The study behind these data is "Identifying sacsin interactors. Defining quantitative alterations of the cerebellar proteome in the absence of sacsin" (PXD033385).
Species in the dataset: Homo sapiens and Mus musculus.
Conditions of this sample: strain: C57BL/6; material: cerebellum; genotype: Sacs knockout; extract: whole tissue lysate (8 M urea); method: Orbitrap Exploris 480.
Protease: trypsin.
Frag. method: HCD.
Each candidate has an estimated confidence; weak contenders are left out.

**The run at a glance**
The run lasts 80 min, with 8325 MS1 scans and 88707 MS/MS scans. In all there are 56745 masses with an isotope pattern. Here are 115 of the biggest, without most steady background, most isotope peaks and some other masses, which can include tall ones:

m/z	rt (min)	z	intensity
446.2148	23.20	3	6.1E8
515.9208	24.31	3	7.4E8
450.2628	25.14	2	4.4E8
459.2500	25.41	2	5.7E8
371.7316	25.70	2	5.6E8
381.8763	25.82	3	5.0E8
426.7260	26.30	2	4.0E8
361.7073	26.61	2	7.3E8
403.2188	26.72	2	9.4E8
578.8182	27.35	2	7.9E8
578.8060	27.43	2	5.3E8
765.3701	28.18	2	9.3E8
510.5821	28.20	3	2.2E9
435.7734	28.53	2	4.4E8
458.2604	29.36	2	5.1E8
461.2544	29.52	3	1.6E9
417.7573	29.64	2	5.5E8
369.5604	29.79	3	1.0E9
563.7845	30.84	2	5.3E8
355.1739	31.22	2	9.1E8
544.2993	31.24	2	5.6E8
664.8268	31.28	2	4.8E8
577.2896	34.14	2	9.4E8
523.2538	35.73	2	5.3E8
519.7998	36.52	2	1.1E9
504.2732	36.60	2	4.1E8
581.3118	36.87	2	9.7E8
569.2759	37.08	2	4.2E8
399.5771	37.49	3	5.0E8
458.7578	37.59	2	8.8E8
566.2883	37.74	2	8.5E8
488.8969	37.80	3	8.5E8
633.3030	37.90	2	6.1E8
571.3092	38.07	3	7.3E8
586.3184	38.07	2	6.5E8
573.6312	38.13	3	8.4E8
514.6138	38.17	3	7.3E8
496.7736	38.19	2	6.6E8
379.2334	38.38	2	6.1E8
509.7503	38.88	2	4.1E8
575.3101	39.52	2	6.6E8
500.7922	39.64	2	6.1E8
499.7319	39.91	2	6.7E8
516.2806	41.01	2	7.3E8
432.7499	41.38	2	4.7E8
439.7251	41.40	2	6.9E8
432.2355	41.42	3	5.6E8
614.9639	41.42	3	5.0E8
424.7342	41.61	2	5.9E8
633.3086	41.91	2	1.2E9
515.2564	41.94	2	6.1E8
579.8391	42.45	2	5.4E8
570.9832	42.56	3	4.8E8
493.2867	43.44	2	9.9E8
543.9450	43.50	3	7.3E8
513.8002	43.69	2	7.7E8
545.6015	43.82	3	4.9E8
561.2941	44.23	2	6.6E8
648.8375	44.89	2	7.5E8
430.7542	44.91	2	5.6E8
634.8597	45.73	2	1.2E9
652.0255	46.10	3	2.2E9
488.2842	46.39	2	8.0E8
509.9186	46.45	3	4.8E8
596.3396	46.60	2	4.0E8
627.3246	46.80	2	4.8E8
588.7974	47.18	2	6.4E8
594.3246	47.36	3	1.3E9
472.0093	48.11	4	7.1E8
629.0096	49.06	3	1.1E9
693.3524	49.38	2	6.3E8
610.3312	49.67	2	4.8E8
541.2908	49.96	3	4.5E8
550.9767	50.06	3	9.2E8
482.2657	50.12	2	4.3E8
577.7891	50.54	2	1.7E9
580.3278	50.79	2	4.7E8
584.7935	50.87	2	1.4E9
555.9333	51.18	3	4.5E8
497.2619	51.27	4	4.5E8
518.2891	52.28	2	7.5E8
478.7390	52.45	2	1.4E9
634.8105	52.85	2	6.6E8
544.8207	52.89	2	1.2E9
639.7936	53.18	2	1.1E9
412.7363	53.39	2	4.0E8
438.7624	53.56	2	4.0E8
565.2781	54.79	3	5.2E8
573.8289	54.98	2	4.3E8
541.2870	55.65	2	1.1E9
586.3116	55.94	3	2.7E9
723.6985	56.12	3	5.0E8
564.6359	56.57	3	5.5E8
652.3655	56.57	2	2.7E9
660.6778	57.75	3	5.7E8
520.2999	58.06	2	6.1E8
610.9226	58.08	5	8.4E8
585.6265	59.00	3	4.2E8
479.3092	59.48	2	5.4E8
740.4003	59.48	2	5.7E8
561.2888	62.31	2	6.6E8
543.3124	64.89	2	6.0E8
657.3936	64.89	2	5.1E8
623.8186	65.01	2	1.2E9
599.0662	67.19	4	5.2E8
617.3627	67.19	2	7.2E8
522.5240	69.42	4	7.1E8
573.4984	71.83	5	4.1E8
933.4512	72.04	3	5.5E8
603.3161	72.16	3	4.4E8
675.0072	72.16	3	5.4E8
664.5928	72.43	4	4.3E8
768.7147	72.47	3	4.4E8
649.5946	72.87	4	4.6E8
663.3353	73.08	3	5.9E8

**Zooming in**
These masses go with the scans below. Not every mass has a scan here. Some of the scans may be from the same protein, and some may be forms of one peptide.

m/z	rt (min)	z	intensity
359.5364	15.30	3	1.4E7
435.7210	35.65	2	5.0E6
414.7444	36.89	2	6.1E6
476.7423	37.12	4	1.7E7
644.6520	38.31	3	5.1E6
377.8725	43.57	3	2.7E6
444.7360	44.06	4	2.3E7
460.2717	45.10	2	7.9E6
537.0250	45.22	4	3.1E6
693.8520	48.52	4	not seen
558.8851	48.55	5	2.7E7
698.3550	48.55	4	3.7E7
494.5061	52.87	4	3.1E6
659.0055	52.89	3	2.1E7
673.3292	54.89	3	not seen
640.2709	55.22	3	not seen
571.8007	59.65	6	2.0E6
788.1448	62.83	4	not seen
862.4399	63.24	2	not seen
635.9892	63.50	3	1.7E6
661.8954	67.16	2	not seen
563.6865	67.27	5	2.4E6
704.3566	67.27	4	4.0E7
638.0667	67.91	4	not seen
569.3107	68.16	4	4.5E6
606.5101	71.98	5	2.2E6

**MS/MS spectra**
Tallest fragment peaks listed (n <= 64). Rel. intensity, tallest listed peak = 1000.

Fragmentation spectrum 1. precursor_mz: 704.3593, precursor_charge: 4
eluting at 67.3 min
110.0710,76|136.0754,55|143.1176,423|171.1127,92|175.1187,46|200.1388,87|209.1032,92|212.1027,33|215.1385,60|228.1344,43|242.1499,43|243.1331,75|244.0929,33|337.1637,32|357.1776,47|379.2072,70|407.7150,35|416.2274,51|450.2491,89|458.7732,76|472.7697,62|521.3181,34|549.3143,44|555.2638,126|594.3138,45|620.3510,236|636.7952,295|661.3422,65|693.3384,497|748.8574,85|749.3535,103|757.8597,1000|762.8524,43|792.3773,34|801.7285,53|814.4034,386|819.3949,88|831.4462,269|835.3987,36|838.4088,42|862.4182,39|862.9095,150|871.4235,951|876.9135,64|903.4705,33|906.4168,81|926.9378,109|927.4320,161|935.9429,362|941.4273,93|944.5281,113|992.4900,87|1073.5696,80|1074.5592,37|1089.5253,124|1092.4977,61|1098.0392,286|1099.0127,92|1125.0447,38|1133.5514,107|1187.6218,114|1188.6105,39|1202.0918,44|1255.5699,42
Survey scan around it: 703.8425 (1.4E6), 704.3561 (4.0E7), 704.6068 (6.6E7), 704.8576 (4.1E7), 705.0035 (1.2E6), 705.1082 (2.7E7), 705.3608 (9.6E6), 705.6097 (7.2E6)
Matched peaks: y1 175.1187; y8^2 555.2638; y9^2 636.7952; y10^2 693.3384; y11^2 757.8597; y12^2 814.4034; y13^2 871.4235; y14^2 935.9429; y15^2 992.4900; y17^2 1098.0392; y18^2 1133.5514; y19^2 1202.0918; y19^3 801.7285; b2 171.1127; b5 549.3143; b6 620.3510; b8 831.4462; b8^2 416.2274; b9 944.5281; b9^2 472.7697; b10 1073.5696; b11 1187.6218; b11^2 594.3138; y6-NH3 792.3773; y7-NH3 906.4168; y8-NH3 1092.4977; y9-NH3 1255.5699; y11-H2O^2 748.8574; y11-NH3^2 749.3535; y13-H2O^2 862.4182; y13-NH3^2 862.9095; y14-H2O^2 926.9378; y14-NH3^2 927.4320; y17-NH3^2 1089.5253; y18-NH3^2 1125.0447; b8-NH3^2 407.7150; a2 143.1176; a5 521.3181; int(NL-CO) 200.1388; int(HA) 209.1032; int(PN) 212.1027; int(LE-CO) 215.1385; int(NL) 228.1344; int(IQ) 242.1499; int(LE) 243.1331; int(EN) 244.0929; int(QHA) 337.1637; int(NLE) 357.1776; int(IQH) 379.2072; int(IQHA) 450.2491; imm. H 110.0710; imm. Y 136.0754
Ranked matches:
1. GIIQHAPNLENIELYWNSYNNRR (very high, 99%)

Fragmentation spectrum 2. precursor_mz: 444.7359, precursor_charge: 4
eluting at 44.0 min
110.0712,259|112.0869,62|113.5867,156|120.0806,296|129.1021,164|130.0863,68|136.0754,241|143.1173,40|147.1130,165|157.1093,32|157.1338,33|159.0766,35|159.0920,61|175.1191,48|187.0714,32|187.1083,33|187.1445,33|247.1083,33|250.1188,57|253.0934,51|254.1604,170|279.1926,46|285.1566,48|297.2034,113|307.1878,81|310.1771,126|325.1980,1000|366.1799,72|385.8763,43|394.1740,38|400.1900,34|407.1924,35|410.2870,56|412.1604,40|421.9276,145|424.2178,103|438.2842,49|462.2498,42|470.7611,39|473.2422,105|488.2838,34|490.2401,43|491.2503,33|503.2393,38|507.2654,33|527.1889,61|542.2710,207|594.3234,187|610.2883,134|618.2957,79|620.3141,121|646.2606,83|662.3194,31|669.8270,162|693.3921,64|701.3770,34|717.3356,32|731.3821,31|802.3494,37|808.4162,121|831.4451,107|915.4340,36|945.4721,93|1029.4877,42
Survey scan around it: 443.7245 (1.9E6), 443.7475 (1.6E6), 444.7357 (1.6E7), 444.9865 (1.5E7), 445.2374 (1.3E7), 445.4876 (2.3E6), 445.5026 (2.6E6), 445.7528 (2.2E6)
Matched peaks: y1 147.1130; y2 310.1771; y3 424.2178; y5 594.3234; y6 693.3921; y7 808.4162; y8 945.4721; y8^2 473.2422; y11^2 669.8270; b2 254.1604; b3 325.1980; b4 438.2842; b7 831.4451; b9^2 542.2710; b11^2 620.3141; y1-H2O 129.1021; y1-NH3 130.0863; y3-NH3 407.1924; b3-H2O 307.1878; a3 297.2034; a4 410.2870; int(T(-h2o)Y) 247.1083; int(HD) 253.0934; int(GLN) 285.1566; int(FT(-h2o)Y) 394.1740; imm. H 110.0712; imm. R-NH3 112.0869; imm. F 120.0806; imm. Y 136.0754
Ranked matches:
1. RPAIFT(-h2o)YHDVGLNYK (high, 85%)

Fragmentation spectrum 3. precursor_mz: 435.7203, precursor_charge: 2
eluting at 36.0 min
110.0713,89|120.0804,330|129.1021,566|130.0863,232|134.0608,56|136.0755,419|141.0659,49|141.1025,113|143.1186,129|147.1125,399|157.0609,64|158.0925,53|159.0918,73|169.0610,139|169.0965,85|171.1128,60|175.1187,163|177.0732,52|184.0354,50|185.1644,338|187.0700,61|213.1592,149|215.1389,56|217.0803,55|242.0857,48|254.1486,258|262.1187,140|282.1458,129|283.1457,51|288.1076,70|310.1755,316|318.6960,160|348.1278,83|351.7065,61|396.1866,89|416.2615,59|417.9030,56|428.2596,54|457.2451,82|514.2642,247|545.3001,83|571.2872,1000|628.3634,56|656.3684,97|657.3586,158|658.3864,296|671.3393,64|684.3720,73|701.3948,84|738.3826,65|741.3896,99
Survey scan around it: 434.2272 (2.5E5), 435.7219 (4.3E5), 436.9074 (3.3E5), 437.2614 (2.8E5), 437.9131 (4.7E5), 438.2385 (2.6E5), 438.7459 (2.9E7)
Matched peaks: y1 147.1125; y2 310.1755; y3 457.2451; y4 514.2642; y5 571.2872; y6 684.3720; y7 741.3896; b2 187.0700; y1-H2O 129.1021; y1-NH3 130.0863; b2-H2O 169.0610; b3-H2O 282.1458; b5-H2O 396.1866; int(GI-CO) 143.1186; int(GI) 171.1128; int(GGF) 262.1187; imm. F 120.0804; imm. Y 136.0755
Ranked matches:
1. EGIGGFYK (very high, 99%)

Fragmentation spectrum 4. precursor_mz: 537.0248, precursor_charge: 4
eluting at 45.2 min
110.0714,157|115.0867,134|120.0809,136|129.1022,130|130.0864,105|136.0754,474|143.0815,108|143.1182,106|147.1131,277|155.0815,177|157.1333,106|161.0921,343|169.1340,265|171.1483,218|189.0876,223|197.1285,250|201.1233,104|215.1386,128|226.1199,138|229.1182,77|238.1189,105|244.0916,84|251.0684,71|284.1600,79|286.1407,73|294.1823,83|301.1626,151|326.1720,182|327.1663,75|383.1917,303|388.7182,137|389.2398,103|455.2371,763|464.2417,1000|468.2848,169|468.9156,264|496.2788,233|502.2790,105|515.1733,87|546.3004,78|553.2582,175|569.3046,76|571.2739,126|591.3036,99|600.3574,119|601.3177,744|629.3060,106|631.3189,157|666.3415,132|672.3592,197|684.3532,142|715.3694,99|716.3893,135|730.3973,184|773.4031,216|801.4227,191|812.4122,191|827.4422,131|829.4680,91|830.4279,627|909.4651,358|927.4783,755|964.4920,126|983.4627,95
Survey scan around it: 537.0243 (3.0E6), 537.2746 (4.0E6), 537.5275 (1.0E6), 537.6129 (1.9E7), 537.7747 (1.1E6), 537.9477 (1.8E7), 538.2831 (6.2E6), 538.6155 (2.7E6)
Matched peaks: y1 147.1131; y2 294.1823; y4 502.2790; y5 631.3189; y6 730.3973; y7 801.4227; y8 964.4920; b7 827.4422; b10^2 591.3036; y1-H2O 129.1022; y1-NH3 130.0864; a2 171.1483; imm. H 110.0714; imm. F 120.0809; imm. Y 136.0754
Ranked matches:
1. VVDRPM(ox)LPQEYAVEAHFK (high, 90%)
Looks chimeric with: TSPVEGLPGTAPDLEK/3 at m/z 537.61, with b2 189.0876; b3 286.1407; y3 389.2398; b6 571.2739; y5 601.3177; y6 672.3592; b7 684.3532; y7 773.4031; y8 830.4279; y9 927.4783

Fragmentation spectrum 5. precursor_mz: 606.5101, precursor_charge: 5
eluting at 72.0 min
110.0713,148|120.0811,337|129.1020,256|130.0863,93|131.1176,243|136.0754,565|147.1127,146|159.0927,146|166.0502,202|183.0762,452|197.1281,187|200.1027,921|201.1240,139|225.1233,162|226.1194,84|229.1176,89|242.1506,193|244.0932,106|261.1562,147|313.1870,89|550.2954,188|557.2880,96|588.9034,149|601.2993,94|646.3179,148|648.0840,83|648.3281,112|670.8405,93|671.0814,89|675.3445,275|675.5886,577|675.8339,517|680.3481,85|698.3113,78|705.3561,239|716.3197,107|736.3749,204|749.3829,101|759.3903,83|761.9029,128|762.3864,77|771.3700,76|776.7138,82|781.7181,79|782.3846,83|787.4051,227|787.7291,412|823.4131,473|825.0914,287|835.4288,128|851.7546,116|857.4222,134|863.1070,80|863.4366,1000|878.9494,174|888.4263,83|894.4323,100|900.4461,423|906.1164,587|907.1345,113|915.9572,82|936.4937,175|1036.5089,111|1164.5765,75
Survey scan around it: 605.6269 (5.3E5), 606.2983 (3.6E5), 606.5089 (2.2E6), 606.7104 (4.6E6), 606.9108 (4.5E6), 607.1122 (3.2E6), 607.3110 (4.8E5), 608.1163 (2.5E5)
Matched peaks: y1 147.1127; y2 261.1562; y5 646.3179; y6 759.3903; y7 888.4263; y11^2 705.3561; y12^2 761.9029; y13^2 835.4288; y13^3 557.2880; y14^2 878.9494; y18^3 749.3829; y19^3 787.4051; y20^3 825.0914; y21^3 863.4366; y22^3 906.1164; b2 200.1027; b3 313.1870; b10^2 601.2993; b12^2 680.3481; y1-H2O 129.1020; y1-NH3 130.0863; b2-NH3 183.0762; b9-H2O 1036.5089; int(DL-CO) 201.1240; int(DL) 229.1176; int(QL) 242.1506; int(QD) 244.0932; imm. H 110.0713; imm. F 120.0811
Ranked matches:
1. AQLQDLNDRFASFIERVHELEQQNK (very high, 99%)

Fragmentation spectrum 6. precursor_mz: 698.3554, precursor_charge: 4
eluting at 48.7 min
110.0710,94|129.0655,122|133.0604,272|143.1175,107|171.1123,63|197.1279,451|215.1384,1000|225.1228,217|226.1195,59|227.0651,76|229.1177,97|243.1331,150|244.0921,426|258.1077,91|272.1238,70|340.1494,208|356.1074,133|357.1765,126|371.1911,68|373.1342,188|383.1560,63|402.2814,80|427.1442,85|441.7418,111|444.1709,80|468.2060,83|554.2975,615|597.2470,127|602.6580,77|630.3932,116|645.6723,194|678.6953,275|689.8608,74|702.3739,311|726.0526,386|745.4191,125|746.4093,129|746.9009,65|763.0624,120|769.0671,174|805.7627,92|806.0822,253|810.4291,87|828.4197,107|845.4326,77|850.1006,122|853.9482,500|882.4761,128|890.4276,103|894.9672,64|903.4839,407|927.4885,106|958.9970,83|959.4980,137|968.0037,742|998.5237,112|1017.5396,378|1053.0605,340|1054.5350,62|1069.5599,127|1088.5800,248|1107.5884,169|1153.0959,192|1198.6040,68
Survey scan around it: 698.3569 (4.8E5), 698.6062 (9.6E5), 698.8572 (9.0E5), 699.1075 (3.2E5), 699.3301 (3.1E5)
Matched peaks: y3 402.2814; y5 630.3932; y6 745.4191; y7 882.4761; y7^2 441.7418; y9 1107.5884; y9^2 554.2975; y11^2 689.8608; y12^2 746.4093; y13^2 810.4291; y14^2 853.9482; y15^2 903.4839; y15^3 602.6580; y16^2 968.0037; y16^3 645.6723; y17^2 1017.5396; y17^3 678.6953; y18^2 1053.0605; y18^3 702.3739; y19^2 1088.5800; y19^3 726.0526; y20^2 1153.0959; y20^3 769.0671; y22^3 850.1006; b2 243.1331; y14-NH3^2 845.4326; y15-NH3^2 894.9672; y16-H2O^2 958.9970; y16-NH3^2 959.4980; b2-H2O 225.1228; b3-H2O 340.1494; b4-H2O 468.2060; b5-H2O 597.2470; a2 215.1384; int(AV-CO) 143.1175; int(AV) 171.1123; int(PQ) 226.1195; int(ID) 229.1177; int(DQ) 244.0921; int(QE) 258.1077; int(EAA) 272.1238; int(IDQ) 357.1765; int(EAAV) 371.1911; int(DQE) 373.1342; int(DQEA) 444.1709; imm. H 110.0710
Ranked matches:
1. EIDQEAAVEVSQLRDPQHDLDRVK (very high, 99%)

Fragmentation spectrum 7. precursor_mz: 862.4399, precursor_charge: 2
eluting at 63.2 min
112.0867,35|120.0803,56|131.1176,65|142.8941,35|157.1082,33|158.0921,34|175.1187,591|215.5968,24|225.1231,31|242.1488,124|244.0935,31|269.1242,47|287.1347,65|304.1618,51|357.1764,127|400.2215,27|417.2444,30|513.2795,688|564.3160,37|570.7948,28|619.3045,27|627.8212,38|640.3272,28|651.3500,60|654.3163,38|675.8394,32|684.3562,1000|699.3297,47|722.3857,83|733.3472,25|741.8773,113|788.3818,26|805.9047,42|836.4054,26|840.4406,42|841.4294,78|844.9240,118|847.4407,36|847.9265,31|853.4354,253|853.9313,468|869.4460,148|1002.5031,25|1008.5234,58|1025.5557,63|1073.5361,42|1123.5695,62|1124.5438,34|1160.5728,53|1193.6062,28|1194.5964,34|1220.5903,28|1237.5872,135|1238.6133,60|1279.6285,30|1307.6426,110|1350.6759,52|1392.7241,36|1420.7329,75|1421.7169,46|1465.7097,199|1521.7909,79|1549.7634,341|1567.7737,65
Matched peaks: y1 175.1187; y2 304.1618; y3 417.2444; y4 564.3160; y5 651.3500; y6 722.3857; y7 869.4460; y8 1025.5557; y8^2 513.2795; y9^2 570.7948; y10^2 627.8212; y11^2 684.3562; y12^2 741.8773; y13^2 805.9047; b2 242.1488; b3 357.1764; b6 699.3297; b8 1002.5031; b9 1073.5361; b10 1160.5728; b11 1307.6426; b11^2 654.3163; b12 1420.7329; b13 1549.7634; y1-H2O 157.1082; y1-NH3 158.0921; y2-NH3 287.1347; y3-NH3 400.2215; y8-NH3 1008.5234; y9-NH3 1123.5695; y10-NH3 1237.5872; y10-NH3^2 619.3045; y11-NH3 1350.6759; y11-NH3^2 675.8394; y12-NH3 1465.7097; y12-NH3^2 733.3472; b2-NH3 225.1231; a12 1392.7241; precursor-H2O^2 853.4354; precursor-NH3^2 853.9313; int(QD) 244.0935; imm. R-NH3 112.0867; imm. F 120.0803
Ranked matches:
1. LQDLNDRFASFIER (very high, 99%)

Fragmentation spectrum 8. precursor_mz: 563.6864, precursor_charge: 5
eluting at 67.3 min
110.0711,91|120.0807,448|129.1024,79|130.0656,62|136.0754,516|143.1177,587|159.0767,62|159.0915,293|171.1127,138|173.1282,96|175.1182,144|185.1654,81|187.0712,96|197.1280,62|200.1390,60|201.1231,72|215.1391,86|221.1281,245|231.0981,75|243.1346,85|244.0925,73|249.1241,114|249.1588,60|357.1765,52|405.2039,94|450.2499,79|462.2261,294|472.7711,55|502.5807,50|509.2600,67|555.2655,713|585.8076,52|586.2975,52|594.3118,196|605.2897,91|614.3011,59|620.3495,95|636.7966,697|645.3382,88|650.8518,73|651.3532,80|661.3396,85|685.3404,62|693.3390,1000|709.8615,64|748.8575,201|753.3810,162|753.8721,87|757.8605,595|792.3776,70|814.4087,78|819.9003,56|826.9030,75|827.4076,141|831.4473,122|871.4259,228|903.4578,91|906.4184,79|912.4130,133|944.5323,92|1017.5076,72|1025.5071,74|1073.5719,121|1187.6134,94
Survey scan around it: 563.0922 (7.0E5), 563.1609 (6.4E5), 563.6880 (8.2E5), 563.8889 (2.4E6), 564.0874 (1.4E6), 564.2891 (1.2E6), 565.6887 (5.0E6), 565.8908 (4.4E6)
Same neutral mass as scan 1, in a different charge state and at about the same time. The peaks in common include scan 1's b11^2, y1, y8^2, y9^2, y10^2, y11^2, y12^2 and y13^2.
Matched peaks: y1 175.1182; y6^2 405.2039; y7^2 462.2261; y8^2 555.2655; y9^2 636.7966; y10^2 693.3390; y11^2 757.8605; y12^2 814.4087; y13^2 871.4259; b2 171.1127; b6 620.3495; b8 831.4473; b9 944.5323; b9^2 472.7711; b10 1073.5719; b11 1187.6134; b11^2 594.3118; b12^2 650.8518; y6-NH3 792.3776; y7-NH3 906.4184; y11-H2O^2 748.8575; a2 143.1177; int(LE-CO) 215.1391; int(LE) 243.1346; int(EN) 244.0925; int(NLE) 357.1765; imm. H 110.0711; imm. Y 136.0754; imm. W 159.0915; b12^2 M+1 651.3532
Ranked matches:
1. GIIQHAPNLENIELYWNSYNNRR (very high, 99%)

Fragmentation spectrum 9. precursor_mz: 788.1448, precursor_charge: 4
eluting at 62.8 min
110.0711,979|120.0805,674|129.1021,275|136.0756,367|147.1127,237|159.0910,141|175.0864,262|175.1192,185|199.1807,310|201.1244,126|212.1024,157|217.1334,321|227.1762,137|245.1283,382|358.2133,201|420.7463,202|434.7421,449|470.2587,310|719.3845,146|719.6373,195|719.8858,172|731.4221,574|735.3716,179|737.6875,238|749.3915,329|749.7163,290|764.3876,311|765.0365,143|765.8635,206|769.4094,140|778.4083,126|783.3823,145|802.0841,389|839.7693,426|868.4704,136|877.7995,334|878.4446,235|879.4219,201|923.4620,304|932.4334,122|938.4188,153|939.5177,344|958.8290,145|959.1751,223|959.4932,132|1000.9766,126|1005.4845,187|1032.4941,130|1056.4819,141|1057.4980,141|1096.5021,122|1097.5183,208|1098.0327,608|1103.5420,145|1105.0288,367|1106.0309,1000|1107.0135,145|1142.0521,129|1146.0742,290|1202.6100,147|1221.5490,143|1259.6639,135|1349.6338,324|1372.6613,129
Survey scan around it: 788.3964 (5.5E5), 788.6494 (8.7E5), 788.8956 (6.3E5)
Matched peaks: y1 175.1192; y7 923.4620; y11^2 765.8635; y13^2 879.4219; y16^2 1057.4980; y17^2 1106.0309; y17^3 737.6875; b6 731.4221; b7 868.4704; b7^2 434.7421; b8 939.5177; b8^2 470.2587; y17-NH3^2 1097.5183; imm. H 110.0711; imm. Y 136.0756; imm. W 159.0910
Ranked matches:
1. YRGIIQHAPNLENIELYW(ox)NSYNNRR (very low, 35%)

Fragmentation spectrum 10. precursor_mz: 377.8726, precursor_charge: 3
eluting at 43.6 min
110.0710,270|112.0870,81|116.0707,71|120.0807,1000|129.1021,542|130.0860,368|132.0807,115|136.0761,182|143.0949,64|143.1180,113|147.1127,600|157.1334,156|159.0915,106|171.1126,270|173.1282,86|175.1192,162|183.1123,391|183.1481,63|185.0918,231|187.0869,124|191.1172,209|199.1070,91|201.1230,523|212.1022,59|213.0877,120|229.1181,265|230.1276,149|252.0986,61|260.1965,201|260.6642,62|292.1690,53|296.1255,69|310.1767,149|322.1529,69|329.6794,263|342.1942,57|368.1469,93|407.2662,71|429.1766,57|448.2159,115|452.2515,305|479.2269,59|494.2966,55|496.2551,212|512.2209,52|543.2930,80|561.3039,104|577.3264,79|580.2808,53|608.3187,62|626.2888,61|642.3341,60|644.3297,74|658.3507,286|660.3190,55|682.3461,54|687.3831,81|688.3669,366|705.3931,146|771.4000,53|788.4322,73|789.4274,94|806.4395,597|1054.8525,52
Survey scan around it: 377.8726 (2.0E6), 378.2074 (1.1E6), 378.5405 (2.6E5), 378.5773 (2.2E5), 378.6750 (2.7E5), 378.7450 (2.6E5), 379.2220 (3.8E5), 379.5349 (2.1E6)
Matched peaks: y1 147.1127; y2 260.1965; y3 407.2662; y4 494.2966; y6 705.3931; y7 806.4395; y8^2 452.2515; b2 229.1181; y1-H2O 129.1021; y1-NH3 130.0860; y6-H2O 687.3831; y6-NH3 688.3669; y7-H2O 788.4322; a2 201.1230; int(PT-CO) 171.1126; int(DP-CO) 185.0918; int(PT) 199.1070; int(QT(-h2o)) 212.1022; int(DP) 213.0877; imm. F 120.0807
Ranked matches:
1. LDPTQT(-h2o)SFLK (high, 85%)

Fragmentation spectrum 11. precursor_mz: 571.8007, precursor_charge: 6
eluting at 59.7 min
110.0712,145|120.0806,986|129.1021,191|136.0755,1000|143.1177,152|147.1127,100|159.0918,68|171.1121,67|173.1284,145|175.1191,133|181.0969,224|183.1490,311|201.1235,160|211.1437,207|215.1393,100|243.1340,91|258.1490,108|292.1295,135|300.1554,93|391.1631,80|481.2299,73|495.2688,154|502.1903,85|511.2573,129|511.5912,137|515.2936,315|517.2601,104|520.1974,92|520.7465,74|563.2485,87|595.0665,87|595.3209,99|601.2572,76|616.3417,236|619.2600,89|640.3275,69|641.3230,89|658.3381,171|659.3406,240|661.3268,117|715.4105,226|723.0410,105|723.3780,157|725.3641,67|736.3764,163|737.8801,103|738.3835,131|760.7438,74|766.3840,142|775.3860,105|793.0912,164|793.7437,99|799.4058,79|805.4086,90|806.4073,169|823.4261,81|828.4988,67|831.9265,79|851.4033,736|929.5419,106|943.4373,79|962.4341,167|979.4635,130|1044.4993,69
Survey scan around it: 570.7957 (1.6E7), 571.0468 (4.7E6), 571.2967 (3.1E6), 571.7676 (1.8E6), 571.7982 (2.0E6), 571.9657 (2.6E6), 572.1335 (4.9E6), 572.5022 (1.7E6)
Matched peaks: y1 147.1127; y4 515.2936; y4^2 258.1490; y5 616.3417; y6 715.4105; y7 828.4988; y8 929.5419; y19^3 723.0410; y20^3 760.7438; y21^3 793.0912; y1-H2O 129.1021; b5-H2O 520.1974; int(LEG) 300.1554; imm. H 110.0712; imm. Y 136.0755; imm. W 159.0918; y19^3 M+1 723.3780
Ranked matches:
1. ESGYTVLEGLPLSTQGHHWPHGITIVTPDRK (high, 90%)

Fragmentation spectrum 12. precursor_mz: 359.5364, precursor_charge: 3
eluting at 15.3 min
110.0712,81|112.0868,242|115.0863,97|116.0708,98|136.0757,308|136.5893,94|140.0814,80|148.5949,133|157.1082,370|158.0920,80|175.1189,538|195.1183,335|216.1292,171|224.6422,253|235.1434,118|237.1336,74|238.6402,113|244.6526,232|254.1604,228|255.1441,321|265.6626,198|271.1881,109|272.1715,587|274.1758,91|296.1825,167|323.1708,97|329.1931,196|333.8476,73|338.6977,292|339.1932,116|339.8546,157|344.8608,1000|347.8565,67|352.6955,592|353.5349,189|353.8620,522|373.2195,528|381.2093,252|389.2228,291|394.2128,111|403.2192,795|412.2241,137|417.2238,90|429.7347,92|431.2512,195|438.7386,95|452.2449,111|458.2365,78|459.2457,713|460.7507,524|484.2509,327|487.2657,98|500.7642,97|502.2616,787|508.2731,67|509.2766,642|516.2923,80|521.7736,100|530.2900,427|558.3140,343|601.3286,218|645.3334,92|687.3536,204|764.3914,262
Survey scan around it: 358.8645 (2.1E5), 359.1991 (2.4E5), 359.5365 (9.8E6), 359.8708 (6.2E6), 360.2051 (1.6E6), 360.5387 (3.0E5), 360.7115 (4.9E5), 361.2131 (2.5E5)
Matched peaks: y1 175.1189; y2 272.1715; y2^2 136.5893; y3 373.2195; y4 502.2616; y5 601.3286; y6 764.3914; y7^2 460.7507; b2^2 157.1082; b3^2 238.6402; b5^2 352.6955; b6^2 403.2192; y1-NH3 158.0920; y2-H2O 254.1604; y2-NH3 255.1441; y4-H2O 484.2509; b2-NH3 296.1825; b2-NH3^2 148.5949; b3-NH3 459.2457; b4-NH3 558.3140; b5-NH3 687.3536; b6-H2O^2 394.2128; precursor-H2O^3 353.5349; precursor-NH3^3 353.8620; imm. R-NH3 112.0868; imm. Y 136.0757
Ranked matches:
1. RRYVETPR (very high, 99%)

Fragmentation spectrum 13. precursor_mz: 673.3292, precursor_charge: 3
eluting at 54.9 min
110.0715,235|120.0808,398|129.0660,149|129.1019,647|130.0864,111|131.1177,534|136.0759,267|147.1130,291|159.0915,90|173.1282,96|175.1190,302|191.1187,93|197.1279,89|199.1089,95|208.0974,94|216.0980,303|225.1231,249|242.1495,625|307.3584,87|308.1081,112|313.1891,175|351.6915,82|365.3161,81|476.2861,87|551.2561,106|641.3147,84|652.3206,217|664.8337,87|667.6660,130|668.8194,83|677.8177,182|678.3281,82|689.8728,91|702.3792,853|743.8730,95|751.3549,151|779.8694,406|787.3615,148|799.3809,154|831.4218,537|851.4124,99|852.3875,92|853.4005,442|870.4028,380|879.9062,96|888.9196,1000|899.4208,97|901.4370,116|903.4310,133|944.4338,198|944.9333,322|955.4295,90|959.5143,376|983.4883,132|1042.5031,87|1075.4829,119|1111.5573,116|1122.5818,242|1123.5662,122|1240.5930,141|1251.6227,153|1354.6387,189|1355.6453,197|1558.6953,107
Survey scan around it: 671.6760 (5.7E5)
Matched peaks: y1 175.1190; y4 476.2861; y6 702.3792; y6^2 351.6915; y7 831.4218; y8 959.5143; y9 1122.5818; y10 1251.6227; y11 1354.6387; y11^2 677.8177; y12^2 751.3549; y13 1558.6953; y13^2 779.8694; y14^2 853.4005; y15^2 888.9196; b2 242.1495; b3 313.1891; y11-H2O^2 668.8194; y15-H2O^2 879.9062; y16-NH3^2 944.4338; b2-NH3 225.1231; int(GFC) 308.1081; imm. F 120.0808; imm. Y 136.0759; y16-NH3^2 M+1 944.9333; y11 M+1 1355.6453
Ranked matches:
1. LQAFGFCEYKEPESTLR (very high, 99%)

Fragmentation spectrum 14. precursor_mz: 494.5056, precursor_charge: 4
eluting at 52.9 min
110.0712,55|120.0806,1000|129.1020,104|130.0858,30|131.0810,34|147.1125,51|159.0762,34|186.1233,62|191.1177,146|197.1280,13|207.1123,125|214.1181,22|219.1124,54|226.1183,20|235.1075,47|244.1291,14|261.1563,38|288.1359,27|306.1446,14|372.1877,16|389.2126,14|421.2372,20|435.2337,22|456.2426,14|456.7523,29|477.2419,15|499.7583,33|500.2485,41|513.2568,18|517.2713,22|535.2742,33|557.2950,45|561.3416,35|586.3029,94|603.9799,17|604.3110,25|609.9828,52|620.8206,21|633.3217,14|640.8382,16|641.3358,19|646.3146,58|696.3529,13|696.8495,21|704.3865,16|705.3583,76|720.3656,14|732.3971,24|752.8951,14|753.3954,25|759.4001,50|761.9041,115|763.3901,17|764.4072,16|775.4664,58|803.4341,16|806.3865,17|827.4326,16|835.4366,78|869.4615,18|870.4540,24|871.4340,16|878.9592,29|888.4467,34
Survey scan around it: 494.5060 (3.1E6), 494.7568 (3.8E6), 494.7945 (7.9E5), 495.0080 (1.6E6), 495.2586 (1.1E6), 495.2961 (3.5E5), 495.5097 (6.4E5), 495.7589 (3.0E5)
Against scan 5, this peptide measures about 1053.52 Da lighter. The peaks in common include scan 5's y5, y6, y7, y11^2, y12^2, y13^2, y13^3 and y14^2.
Matched peaks: y1 147.1125; y2 261.1563; y2^2 131.0810; y3 389.2126; y4 517.2713; y5 646.3146; y6 759.4001; y7 888.4467; y8^2 513.2568; y10^2 640.8382; y11^2 705.3583; y12^2 761.9041; y13^2 835.4366; y13^3 557.2950; y14^2 878.9592; y14^3 586.3029; y15^3 609.9828; b2 219.1124; b3 306.1446; y1-H2O 129.1020; y1-NH3 130.0858; y2-NH3 244.1291; y3-NH3 372.1877; y4-NH3 500.2485; y11-H2O^2 696.3529; y11-NH3^2 696.8495; y12-H2O^2 752.8951; y12-NH3^2 753.3954; b3-H2O 288.1359; b9-H2O^2 535.2742; a2 191.1177; int(AS) 159.0762; int(SF-CO) 207.1123; int(SF) 235.1075; imm. H 110.0712; imm. F 120.0806; y10^2 M+1 641.3358
Ranked matches:
1. FASFIERVHELEQQNK (very high, 99%)

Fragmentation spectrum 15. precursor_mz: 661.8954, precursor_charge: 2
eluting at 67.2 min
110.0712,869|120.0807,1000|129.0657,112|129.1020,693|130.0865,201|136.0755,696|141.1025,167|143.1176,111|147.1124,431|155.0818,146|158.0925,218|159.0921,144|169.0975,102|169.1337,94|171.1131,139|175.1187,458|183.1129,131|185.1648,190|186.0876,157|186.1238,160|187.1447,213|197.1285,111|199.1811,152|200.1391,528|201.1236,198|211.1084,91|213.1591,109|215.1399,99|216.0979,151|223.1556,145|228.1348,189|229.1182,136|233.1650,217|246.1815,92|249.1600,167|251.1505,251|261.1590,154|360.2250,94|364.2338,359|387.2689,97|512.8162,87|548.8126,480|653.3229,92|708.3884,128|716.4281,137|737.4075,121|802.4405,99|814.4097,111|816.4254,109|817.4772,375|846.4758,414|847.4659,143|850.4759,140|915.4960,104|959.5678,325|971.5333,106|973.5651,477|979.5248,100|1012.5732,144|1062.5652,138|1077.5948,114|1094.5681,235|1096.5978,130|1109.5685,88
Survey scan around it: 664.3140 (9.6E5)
Matched peaks: y1 147.1124; y2 246.1815; y3 360.2250; y7 846.4758; y8 959.5678; y9^2 548.8126; b3 364.2338; b6 737.4075; b7 850.4759; b9 1077.5948; y1-H2O 129.1020; y1-NH3 130.0865; a2 199.1811; imm. H 110.0712
Ranked matches:
1. LLHLMEILNVK (very high, 99%)

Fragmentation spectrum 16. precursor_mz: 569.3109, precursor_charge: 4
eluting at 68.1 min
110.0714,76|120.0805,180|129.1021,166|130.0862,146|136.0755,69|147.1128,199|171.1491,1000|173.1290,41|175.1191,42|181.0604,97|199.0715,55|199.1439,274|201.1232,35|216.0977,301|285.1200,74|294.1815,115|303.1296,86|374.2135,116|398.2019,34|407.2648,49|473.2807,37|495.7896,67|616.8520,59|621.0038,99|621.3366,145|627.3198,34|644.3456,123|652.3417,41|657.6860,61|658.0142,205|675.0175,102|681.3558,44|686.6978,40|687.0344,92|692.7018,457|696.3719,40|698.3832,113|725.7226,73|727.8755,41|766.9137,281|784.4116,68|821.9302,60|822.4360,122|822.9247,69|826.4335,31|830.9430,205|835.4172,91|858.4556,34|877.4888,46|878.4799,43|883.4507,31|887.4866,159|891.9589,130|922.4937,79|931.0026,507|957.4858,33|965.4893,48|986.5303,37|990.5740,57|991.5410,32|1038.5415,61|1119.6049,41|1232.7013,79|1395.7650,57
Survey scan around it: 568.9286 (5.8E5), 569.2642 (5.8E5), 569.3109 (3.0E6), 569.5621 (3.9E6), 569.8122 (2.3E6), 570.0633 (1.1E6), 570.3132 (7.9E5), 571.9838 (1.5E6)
Matched peaks: y1 147.1128; y2 294.1815; y3 407.2648; y7 877.4888; y8 990.5740; y8^2 495.7896; y9 1119.6049; y10 1232.7013; y10^2 616.8520; y11 1395.7650; y11^2 698.3832; y12^2 766.9137; y13^2 830.9430; y14^2 887.4866; y15^2 931.0026; y15^3 621.0038; y17^2 1038.5415; y17^3 692.7018; y18^3 725.7226; b2 199.1439; y1-H2O 129.1021; y1-NH3 130.0862; y13-H2O^2 821.9302; y13-NH3^2 822.4360; y14-H2O^2 878.4799; y15-NH3^2 922.4937; a2 171.1491; int(SL-CO) 173.1290; int(SL) 201.1232; int(SQ) 216.0977; int(SQS-H2O) 285.1200; int(SQS) 303.1296; imm. H 110.0714; imm. F 120.0805; imm. Y 136.0755; y15^3 M+1 621.3366
Ranked matches:
1. VVSQSLQHYLELGRQELFK (very high, 99%)

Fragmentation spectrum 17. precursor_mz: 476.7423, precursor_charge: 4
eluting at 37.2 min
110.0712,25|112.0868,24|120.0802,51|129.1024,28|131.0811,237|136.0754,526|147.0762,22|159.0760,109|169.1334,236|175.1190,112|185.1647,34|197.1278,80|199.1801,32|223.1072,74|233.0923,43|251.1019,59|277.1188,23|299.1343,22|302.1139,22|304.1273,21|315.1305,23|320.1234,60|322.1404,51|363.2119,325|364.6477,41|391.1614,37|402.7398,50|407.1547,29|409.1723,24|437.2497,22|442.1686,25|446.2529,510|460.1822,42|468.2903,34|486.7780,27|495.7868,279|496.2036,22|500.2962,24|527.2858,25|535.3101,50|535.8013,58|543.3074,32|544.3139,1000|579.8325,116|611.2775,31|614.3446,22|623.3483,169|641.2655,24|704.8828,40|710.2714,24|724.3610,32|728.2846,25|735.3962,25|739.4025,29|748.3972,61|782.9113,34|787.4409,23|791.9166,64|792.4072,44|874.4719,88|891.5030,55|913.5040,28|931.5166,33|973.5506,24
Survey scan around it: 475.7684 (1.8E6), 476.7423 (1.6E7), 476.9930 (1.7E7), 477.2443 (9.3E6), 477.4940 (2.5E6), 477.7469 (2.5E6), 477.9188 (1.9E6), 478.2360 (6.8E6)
Matched peaks: y1 175.1190; y7^2 402.7398; y8 891.5030; y8^2 446.2529; y9^2 495.7868; y10^2 544.3139; y10^3 363.2119; y11^2 579.8325; y12^2 623.3483; y13^2 704.8828; y14^2 748.3972; y15^2 791.9166; b2 159.0760; b3 322.1404; b4 409.1723; b5 496.2036; y4-NH3 500.2962; y7-NH3 787.4409; y8-NH3 874.4719; y8-H2O^2 437.2497; y9-NH3 973.5506; y9-H2O^2 486.7780; y10-H2O^2 535.3101; y10-NH3^2 535.8013; y12-H2O^2 614.3446; y15-H2O^2 782.9113; b3-H2O 304.1273; b4-H2O 391.1614; b7-H2O 728.2846; a2 131.0811; int(PV-CO) 169.1334; int(PV) 197.1278; int(YS-CO) 223.1072; int(YS-H2O) 233.0923; int(YS) 251.1019; imm. R-NH3 112.0868; imm. Y 136.0754
Ranked matches:
1. SAYSSYSAPVSSSLSVRR (very high, 99%)

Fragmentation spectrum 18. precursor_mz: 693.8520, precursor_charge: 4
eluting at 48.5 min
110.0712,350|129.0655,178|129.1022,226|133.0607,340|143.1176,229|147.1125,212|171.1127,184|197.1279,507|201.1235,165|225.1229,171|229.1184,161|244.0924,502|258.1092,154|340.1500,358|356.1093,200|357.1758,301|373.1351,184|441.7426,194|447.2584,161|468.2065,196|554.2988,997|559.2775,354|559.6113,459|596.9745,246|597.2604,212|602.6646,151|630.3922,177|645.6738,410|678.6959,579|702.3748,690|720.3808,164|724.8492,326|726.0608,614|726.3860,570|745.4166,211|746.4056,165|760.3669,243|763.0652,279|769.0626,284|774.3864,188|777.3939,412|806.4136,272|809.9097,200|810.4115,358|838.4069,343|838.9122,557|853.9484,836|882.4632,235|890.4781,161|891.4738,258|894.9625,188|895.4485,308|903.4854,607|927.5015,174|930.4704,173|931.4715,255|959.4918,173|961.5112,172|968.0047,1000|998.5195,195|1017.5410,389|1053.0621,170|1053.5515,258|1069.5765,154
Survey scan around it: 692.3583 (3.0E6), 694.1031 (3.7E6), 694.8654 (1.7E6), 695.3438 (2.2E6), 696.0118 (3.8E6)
Against scan 6, the neutral mass is about 18.01 Da lighter. Recurring here: scan 6's y16^2, y16^3, y17^2, y17^3, y18^2, y18^3, y19^3 and y20^3. Shifted by that mass: that scan's b2 to 225.1229.
Matched peaks: y1 147.1125; y5 630.3922; y6 745.4166; y7^2 441.7426; y9^2 554.2988; y12^2 746.4056; y14^2 853.9484; y15^2 903.4854; y15^3 602.6646; y16^2 968.0047; y16^3 645.6738; y17^2 1017.5410; y17^3 678.6959; y18^2 1053.0621; y18^3 702.3748; y19^3 726.0608; y20^3 769.0626; b2 225.1229; b3 340.1500; b4 468.2065; y1-H2O 129.1022; y15-NH3^2 894.9625; y16-NH3^2 959.4918; a2 197.1279; int(AV-CO) 143.1176; int(AV) 171.1127; int(ID-CO) 201.1235; int(ID) 229.1184; int(DQ) 244.0924; int(QE) 258.1092; int(IDQ) 357.1758; int(DQE) 373.1351; imm. H 110.0712
Ranked matches:
1. (pyro)-EIDQEAAVEVSQLRDPQHDLDRVK (moderate, 65%)

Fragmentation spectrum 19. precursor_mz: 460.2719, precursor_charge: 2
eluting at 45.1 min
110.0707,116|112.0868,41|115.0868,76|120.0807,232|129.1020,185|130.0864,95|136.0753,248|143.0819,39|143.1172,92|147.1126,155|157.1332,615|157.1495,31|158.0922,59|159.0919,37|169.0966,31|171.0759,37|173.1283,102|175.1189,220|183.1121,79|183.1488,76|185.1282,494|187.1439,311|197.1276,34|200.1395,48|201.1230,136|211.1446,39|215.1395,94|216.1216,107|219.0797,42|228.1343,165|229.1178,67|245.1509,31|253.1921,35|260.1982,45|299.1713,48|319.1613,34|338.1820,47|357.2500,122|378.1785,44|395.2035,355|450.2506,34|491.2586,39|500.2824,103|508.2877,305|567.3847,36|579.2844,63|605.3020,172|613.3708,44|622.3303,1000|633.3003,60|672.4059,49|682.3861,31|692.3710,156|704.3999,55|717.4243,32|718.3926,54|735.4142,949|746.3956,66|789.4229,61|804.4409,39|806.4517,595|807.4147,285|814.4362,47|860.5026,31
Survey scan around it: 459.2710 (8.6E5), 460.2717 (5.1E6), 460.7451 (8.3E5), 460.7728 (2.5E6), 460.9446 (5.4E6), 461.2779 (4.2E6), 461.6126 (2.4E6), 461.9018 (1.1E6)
Matched peaks: y1 175.1189; y2 338.1820; y3 395.2035; y4 508.2877; y5 622.3303; y6 735.4142; y7 806.4517; b2 185.1282; y1-NH3 158.0922; y3-NH3 378.1785; y4-NH3 491.2586; y5-NH3 605.3020; y6-NH3 718.3926; y7-NH3 789.4229; a2 157.1332; int(IN-CO) 200.1395; int(IN) 228.1343; int(AIN) 299.1713; imm. R-NH3 112.0868; imm. Y 136.0753
Ranked matches:
1. LAINLGYR (very high, 99%)

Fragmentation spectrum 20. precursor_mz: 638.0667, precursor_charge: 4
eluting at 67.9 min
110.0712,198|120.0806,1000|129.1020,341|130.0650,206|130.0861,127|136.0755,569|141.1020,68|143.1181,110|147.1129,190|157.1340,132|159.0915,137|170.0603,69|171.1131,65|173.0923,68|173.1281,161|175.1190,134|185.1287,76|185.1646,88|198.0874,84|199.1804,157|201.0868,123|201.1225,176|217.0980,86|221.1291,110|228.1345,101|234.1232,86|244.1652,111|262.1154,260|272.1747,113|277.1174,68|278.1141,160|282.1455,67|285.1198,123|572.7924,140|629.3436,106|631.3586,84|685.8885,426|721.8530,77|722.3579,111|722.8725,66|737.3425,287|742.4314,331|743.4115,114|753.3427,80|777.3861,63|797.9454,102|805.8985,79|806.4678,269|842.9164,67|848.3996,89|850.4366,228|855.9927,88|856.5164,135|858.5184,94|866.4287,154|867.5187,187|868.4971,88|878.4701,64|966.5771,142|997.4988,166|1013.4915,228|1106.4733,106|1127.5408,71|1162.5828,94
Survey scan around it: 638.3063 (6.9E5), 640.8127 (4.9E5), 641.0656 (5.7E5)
Matched peaks: y1 147.1129; y8 867.5187; y9 966.5771; b8 848.3996; b10 1106.4733; y1-H2O 129.1020; y1-NH3 130.0861; y15-NH3^2 842.9164; int(GGL) 228.1345; imm. H 110.0712; imm. F 120.0806
Ranked matches:
1. DGDGRISFEEFC(cam)AVVGGLDIHKK (low, 60%)

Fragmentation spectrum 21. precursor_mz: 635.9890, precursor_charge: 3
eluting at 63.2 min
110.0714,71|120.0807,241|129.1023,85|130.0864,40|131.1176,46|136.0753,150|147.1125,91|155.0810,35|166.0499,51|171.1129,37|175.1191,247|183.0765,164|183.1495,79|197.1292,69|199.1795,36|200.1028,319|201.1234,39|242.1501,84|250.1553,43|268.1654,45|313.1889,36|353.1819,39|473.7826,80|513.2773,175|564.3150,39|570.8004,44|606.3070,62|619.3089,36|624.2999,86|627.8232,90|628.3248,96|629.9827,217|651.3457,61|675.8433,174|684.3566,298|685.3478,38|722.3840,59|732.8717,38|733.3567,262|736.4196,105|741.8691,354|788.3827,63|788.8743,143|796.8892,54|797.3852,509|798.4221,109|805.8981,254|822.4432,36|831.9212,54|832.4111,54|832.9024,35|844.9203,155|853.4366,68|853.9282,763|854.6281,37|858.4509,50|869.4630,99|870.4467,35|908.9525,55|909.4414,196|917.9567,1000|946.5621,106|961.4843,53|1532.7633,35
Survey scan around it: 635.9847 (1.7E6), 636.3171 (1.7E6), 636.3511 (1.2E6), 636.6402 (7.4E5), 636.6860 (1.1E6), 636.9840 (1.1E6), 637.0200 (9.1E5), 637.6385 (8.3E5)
Matched peaks: y1 175.1191; y4 564.3150; y5 651.3457; y6 722.3840; y8^2 513.2773; y11^2 684.3566; y12^2 741.8691; y13^2 797.3852; y14^2 853.9282; y15^2 917.9567; b2 200.1028; b3 313.1889; y6-NH3^2 353.1819; y11-NH3^2 675.8433; y12-H2O^2 732.8717; y12-NH3^2 733.3567; y13-H2O^2 788.3827; y13-NH3^2 788.8743; y14-H2O^2 844.9203; y15-H2O^2 908.9525; y15-NH3^2 909.4414; b2-NH3 183.0765; precursor-H2O^3 629.9827; int(QL) 242.1501; imm. F 120.0807
Ranked matches:
1. AQLQ(-nh3)DLNDRFASFIER (very low, 35%)
2. AQLQDLN(-nh3)DRFASFIER (very low, 35%)
The site of the modification is ambiguous.

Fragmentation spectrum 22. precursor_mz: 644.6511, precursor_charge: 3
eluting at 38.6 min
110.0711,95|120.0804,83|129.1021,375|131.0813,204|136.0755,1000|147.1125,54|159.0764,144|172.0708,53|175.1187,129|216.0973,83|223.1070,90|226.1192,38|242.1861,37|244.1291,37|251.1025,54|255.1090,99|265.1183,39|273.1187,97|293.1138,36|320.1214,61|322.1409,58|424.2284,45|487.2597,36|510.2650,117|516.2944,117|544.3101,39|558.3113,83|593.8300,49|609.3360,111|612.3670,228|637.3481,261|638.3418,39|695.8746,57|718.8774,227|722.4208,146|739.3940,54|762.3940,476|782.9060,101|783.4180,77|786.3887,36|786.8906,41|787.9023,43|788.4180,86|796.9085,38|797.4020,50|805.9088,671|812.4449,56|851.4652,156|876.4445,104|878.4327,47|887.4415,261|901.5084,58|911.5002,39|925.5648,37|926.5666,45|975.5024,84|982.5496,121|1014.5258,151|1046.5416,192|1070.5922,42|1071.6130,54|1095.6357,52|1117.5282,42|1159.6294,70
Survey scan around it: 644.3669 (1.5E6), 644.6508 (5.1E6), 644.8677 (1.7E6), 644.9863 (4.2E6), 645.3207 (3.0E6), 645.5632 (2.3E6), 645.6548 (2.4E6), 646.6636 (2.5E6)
Matched peaks: y1 175.1187; y10^2 558.3113; y11^2 593.8300; y12^2 637.3481; y13^2 718.8774; y14^2 762.3940; y15^2 805.9088; y16^2 887.4415; b2 159.0764; b3 322.1409; y15-H2O^2 796.9085; y15-NH3^2 797.4020; y16-H2O^2 878.4327; a2 131.0813; int(YS-CO) 223.1070; int(YS) 251.1025; imm. Y 136.0755
Ranked matches:
1. SAYSSYSAPVS(fo)SSLSVRR (very low, 10%)
2. SAYSSYSAPVSS(fo)SLSVRR (very low, 10%)
3. SAYSSYSAPVSSS(fo)LSVRR (very low, 10%)
4. SAYSSYSAPVSSSLS(fo)VRR (very low, 10%)
The site of the modification is ambiguous.

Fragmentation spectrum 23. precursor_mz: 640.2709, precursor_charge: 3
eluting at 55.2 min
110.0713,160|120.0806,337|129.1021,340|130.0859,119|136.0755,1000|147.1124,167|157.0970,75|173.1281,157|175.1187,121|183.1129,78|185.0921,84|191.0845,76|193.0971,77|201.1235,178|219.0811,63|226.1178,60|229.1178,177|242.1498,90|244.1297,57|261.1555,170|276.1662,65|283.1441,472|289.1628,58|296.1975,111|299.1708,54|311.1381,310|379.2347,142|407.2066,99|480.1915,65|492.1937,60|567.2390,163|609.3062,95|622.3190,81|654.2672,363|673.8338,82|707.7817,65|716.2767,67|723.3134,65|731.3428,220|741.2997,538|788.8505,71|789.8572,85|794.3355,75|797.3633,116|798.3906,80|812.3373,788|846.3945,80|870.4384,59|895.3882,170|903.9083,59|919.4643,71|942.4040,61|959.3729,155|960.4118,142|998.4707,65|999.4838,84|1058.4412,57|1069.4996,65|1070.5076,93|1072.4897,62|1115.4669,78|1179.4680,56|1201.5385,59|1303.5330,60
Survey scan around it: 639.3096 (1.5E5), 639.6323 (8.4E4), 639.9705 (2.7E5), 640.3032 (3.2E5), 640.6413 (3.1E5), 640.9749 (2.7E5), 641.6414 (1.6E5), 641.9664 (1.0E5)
Matched peaks: y1 175.1187; y2 276.1662; y3 407.2066; y4 567.2390; y5 654.2672; y6 741.2997; y7 812.3373; y8 959.3729; y8^2 480.1915; y10 1179.4680; b2 311.1381; b5 609.3062; b7 797.3633; y9-CH4SO 1058.4412; b6-NH3 723.3134; b11-CH4SO 1201.5385; a2 283.1441; int(M(ox)A-CO) 191.0845; int(M(ox)A) 219.0811; int(LQ) 242.1498; int(LQG) 299.1708; imm. F 120.0806; imm. Y 136.0755
Ranked matches:
1. YFLQGMGYM(ox)ASSC(cam)MTR (very high, 99%)

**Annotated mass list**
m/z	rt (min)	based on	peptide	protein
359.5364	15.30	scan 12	RRYVETPR	Nefl
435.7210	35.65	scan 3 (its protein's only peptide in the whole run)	EGIGGFYK	Slc25a32 (rests on one peptide)
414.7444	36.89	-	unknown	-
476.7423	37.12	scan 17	SAYSSYSAPVSSSLSVRR	Nefl
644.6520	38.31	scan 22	SAYSSYSAPVS(fo)SSLSVRR (only a guess)	Nefl, if the peptide is right
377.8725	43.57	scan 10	LDPTQT(-h2o)SFLK	Ndrg2
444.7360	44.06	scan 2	RPAIFT(-h2o)YHDVGLNYK	Ndrg2
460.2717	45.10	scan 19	LAINLGYR	Akr1e2
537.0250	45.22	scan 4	VVDRPM(ox)LPQEYAVEAHFK	Adap1
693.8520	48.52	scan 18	(pyro)-EIDQEAAVEVSQLRDPQHDLDRVK (uncertain)	Uqcrfs1, if the peptide is right
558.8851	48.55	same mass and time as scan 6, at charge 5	EIDQEAAVEVSQLRDPQHDLDRVK	Uqcrfs1
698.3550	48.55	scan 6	EIDQEAAVEVSQLRDPQHDLDRVK	Uqcrfs1
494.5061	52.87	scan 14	FASFIERVHELEQQNK	Nefl
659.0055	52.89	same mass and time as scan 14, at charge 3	FASFIERVHELEQQNK	Nefl
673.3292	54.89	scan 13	LQAFGFCEYKEPESTLR	Rbm25
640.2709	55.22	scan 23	YFLQGMGYM(ox)ASSC(cam)MTR	Ndrg2
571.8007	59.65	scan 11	ESGYTVLEGLPLSTQGHHWPHGITIVTPDRK	Adap1
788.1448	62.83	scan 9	YRGIIQHAPNLENIELYW(ox)NSYNNRR (only a guess)	Ndrg2, if the peptide is right
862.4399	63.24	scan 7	LQDLNDRFASFIER	Nefl
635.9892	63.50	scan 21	AQLQ(-nh3)DLNDRFASFIER (only a guess)	Nefl, if the peptide is right
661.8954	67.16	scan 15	LLHLMEILNVK	Impact
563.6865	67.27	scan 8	GIIQHAPNLENIELYWNSYNNRR	Ndrg2
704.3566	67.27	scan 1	GIIQHAPNLENIELYWNSYNNRR	Ndrg2
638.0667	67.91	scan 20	DGDGRISFEEFC(cam)AVVGGLDIHKK (uncertain)	Ppp3r1, if the peptide is right
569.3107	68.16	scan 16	VVSQSLQHYLELGRQELFK	Ube4b
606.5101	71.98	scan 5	AQLQDLNDRFASFIERVHELEQQNK	Nefl

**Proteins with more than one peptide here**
- Scans 1, 2, 8, 10 and 23: 4 peptides of Protein NDRG2 (Ndrg2, Q9QYG0). These scans cover residues 62-76, 219-241, 278-287 and 309-324 of its 371 residues. Scan 9 may belong here too.
- Scans 4 and 11: 2 peptides of ArfGAP with dual PH domains 1 (Adap1, E9PY16). These scans cover residues 303-333 and 354-371 of its 374 residues.
- Scans 5, 7, 12, 14 and 17: 5 peptides of Neurofilament light polypeptide (Nefl, P08551). These scans cover residues 16-23, 38-55 and 92-116 of its 543 residues. Scans 21 and 22 may belong here too.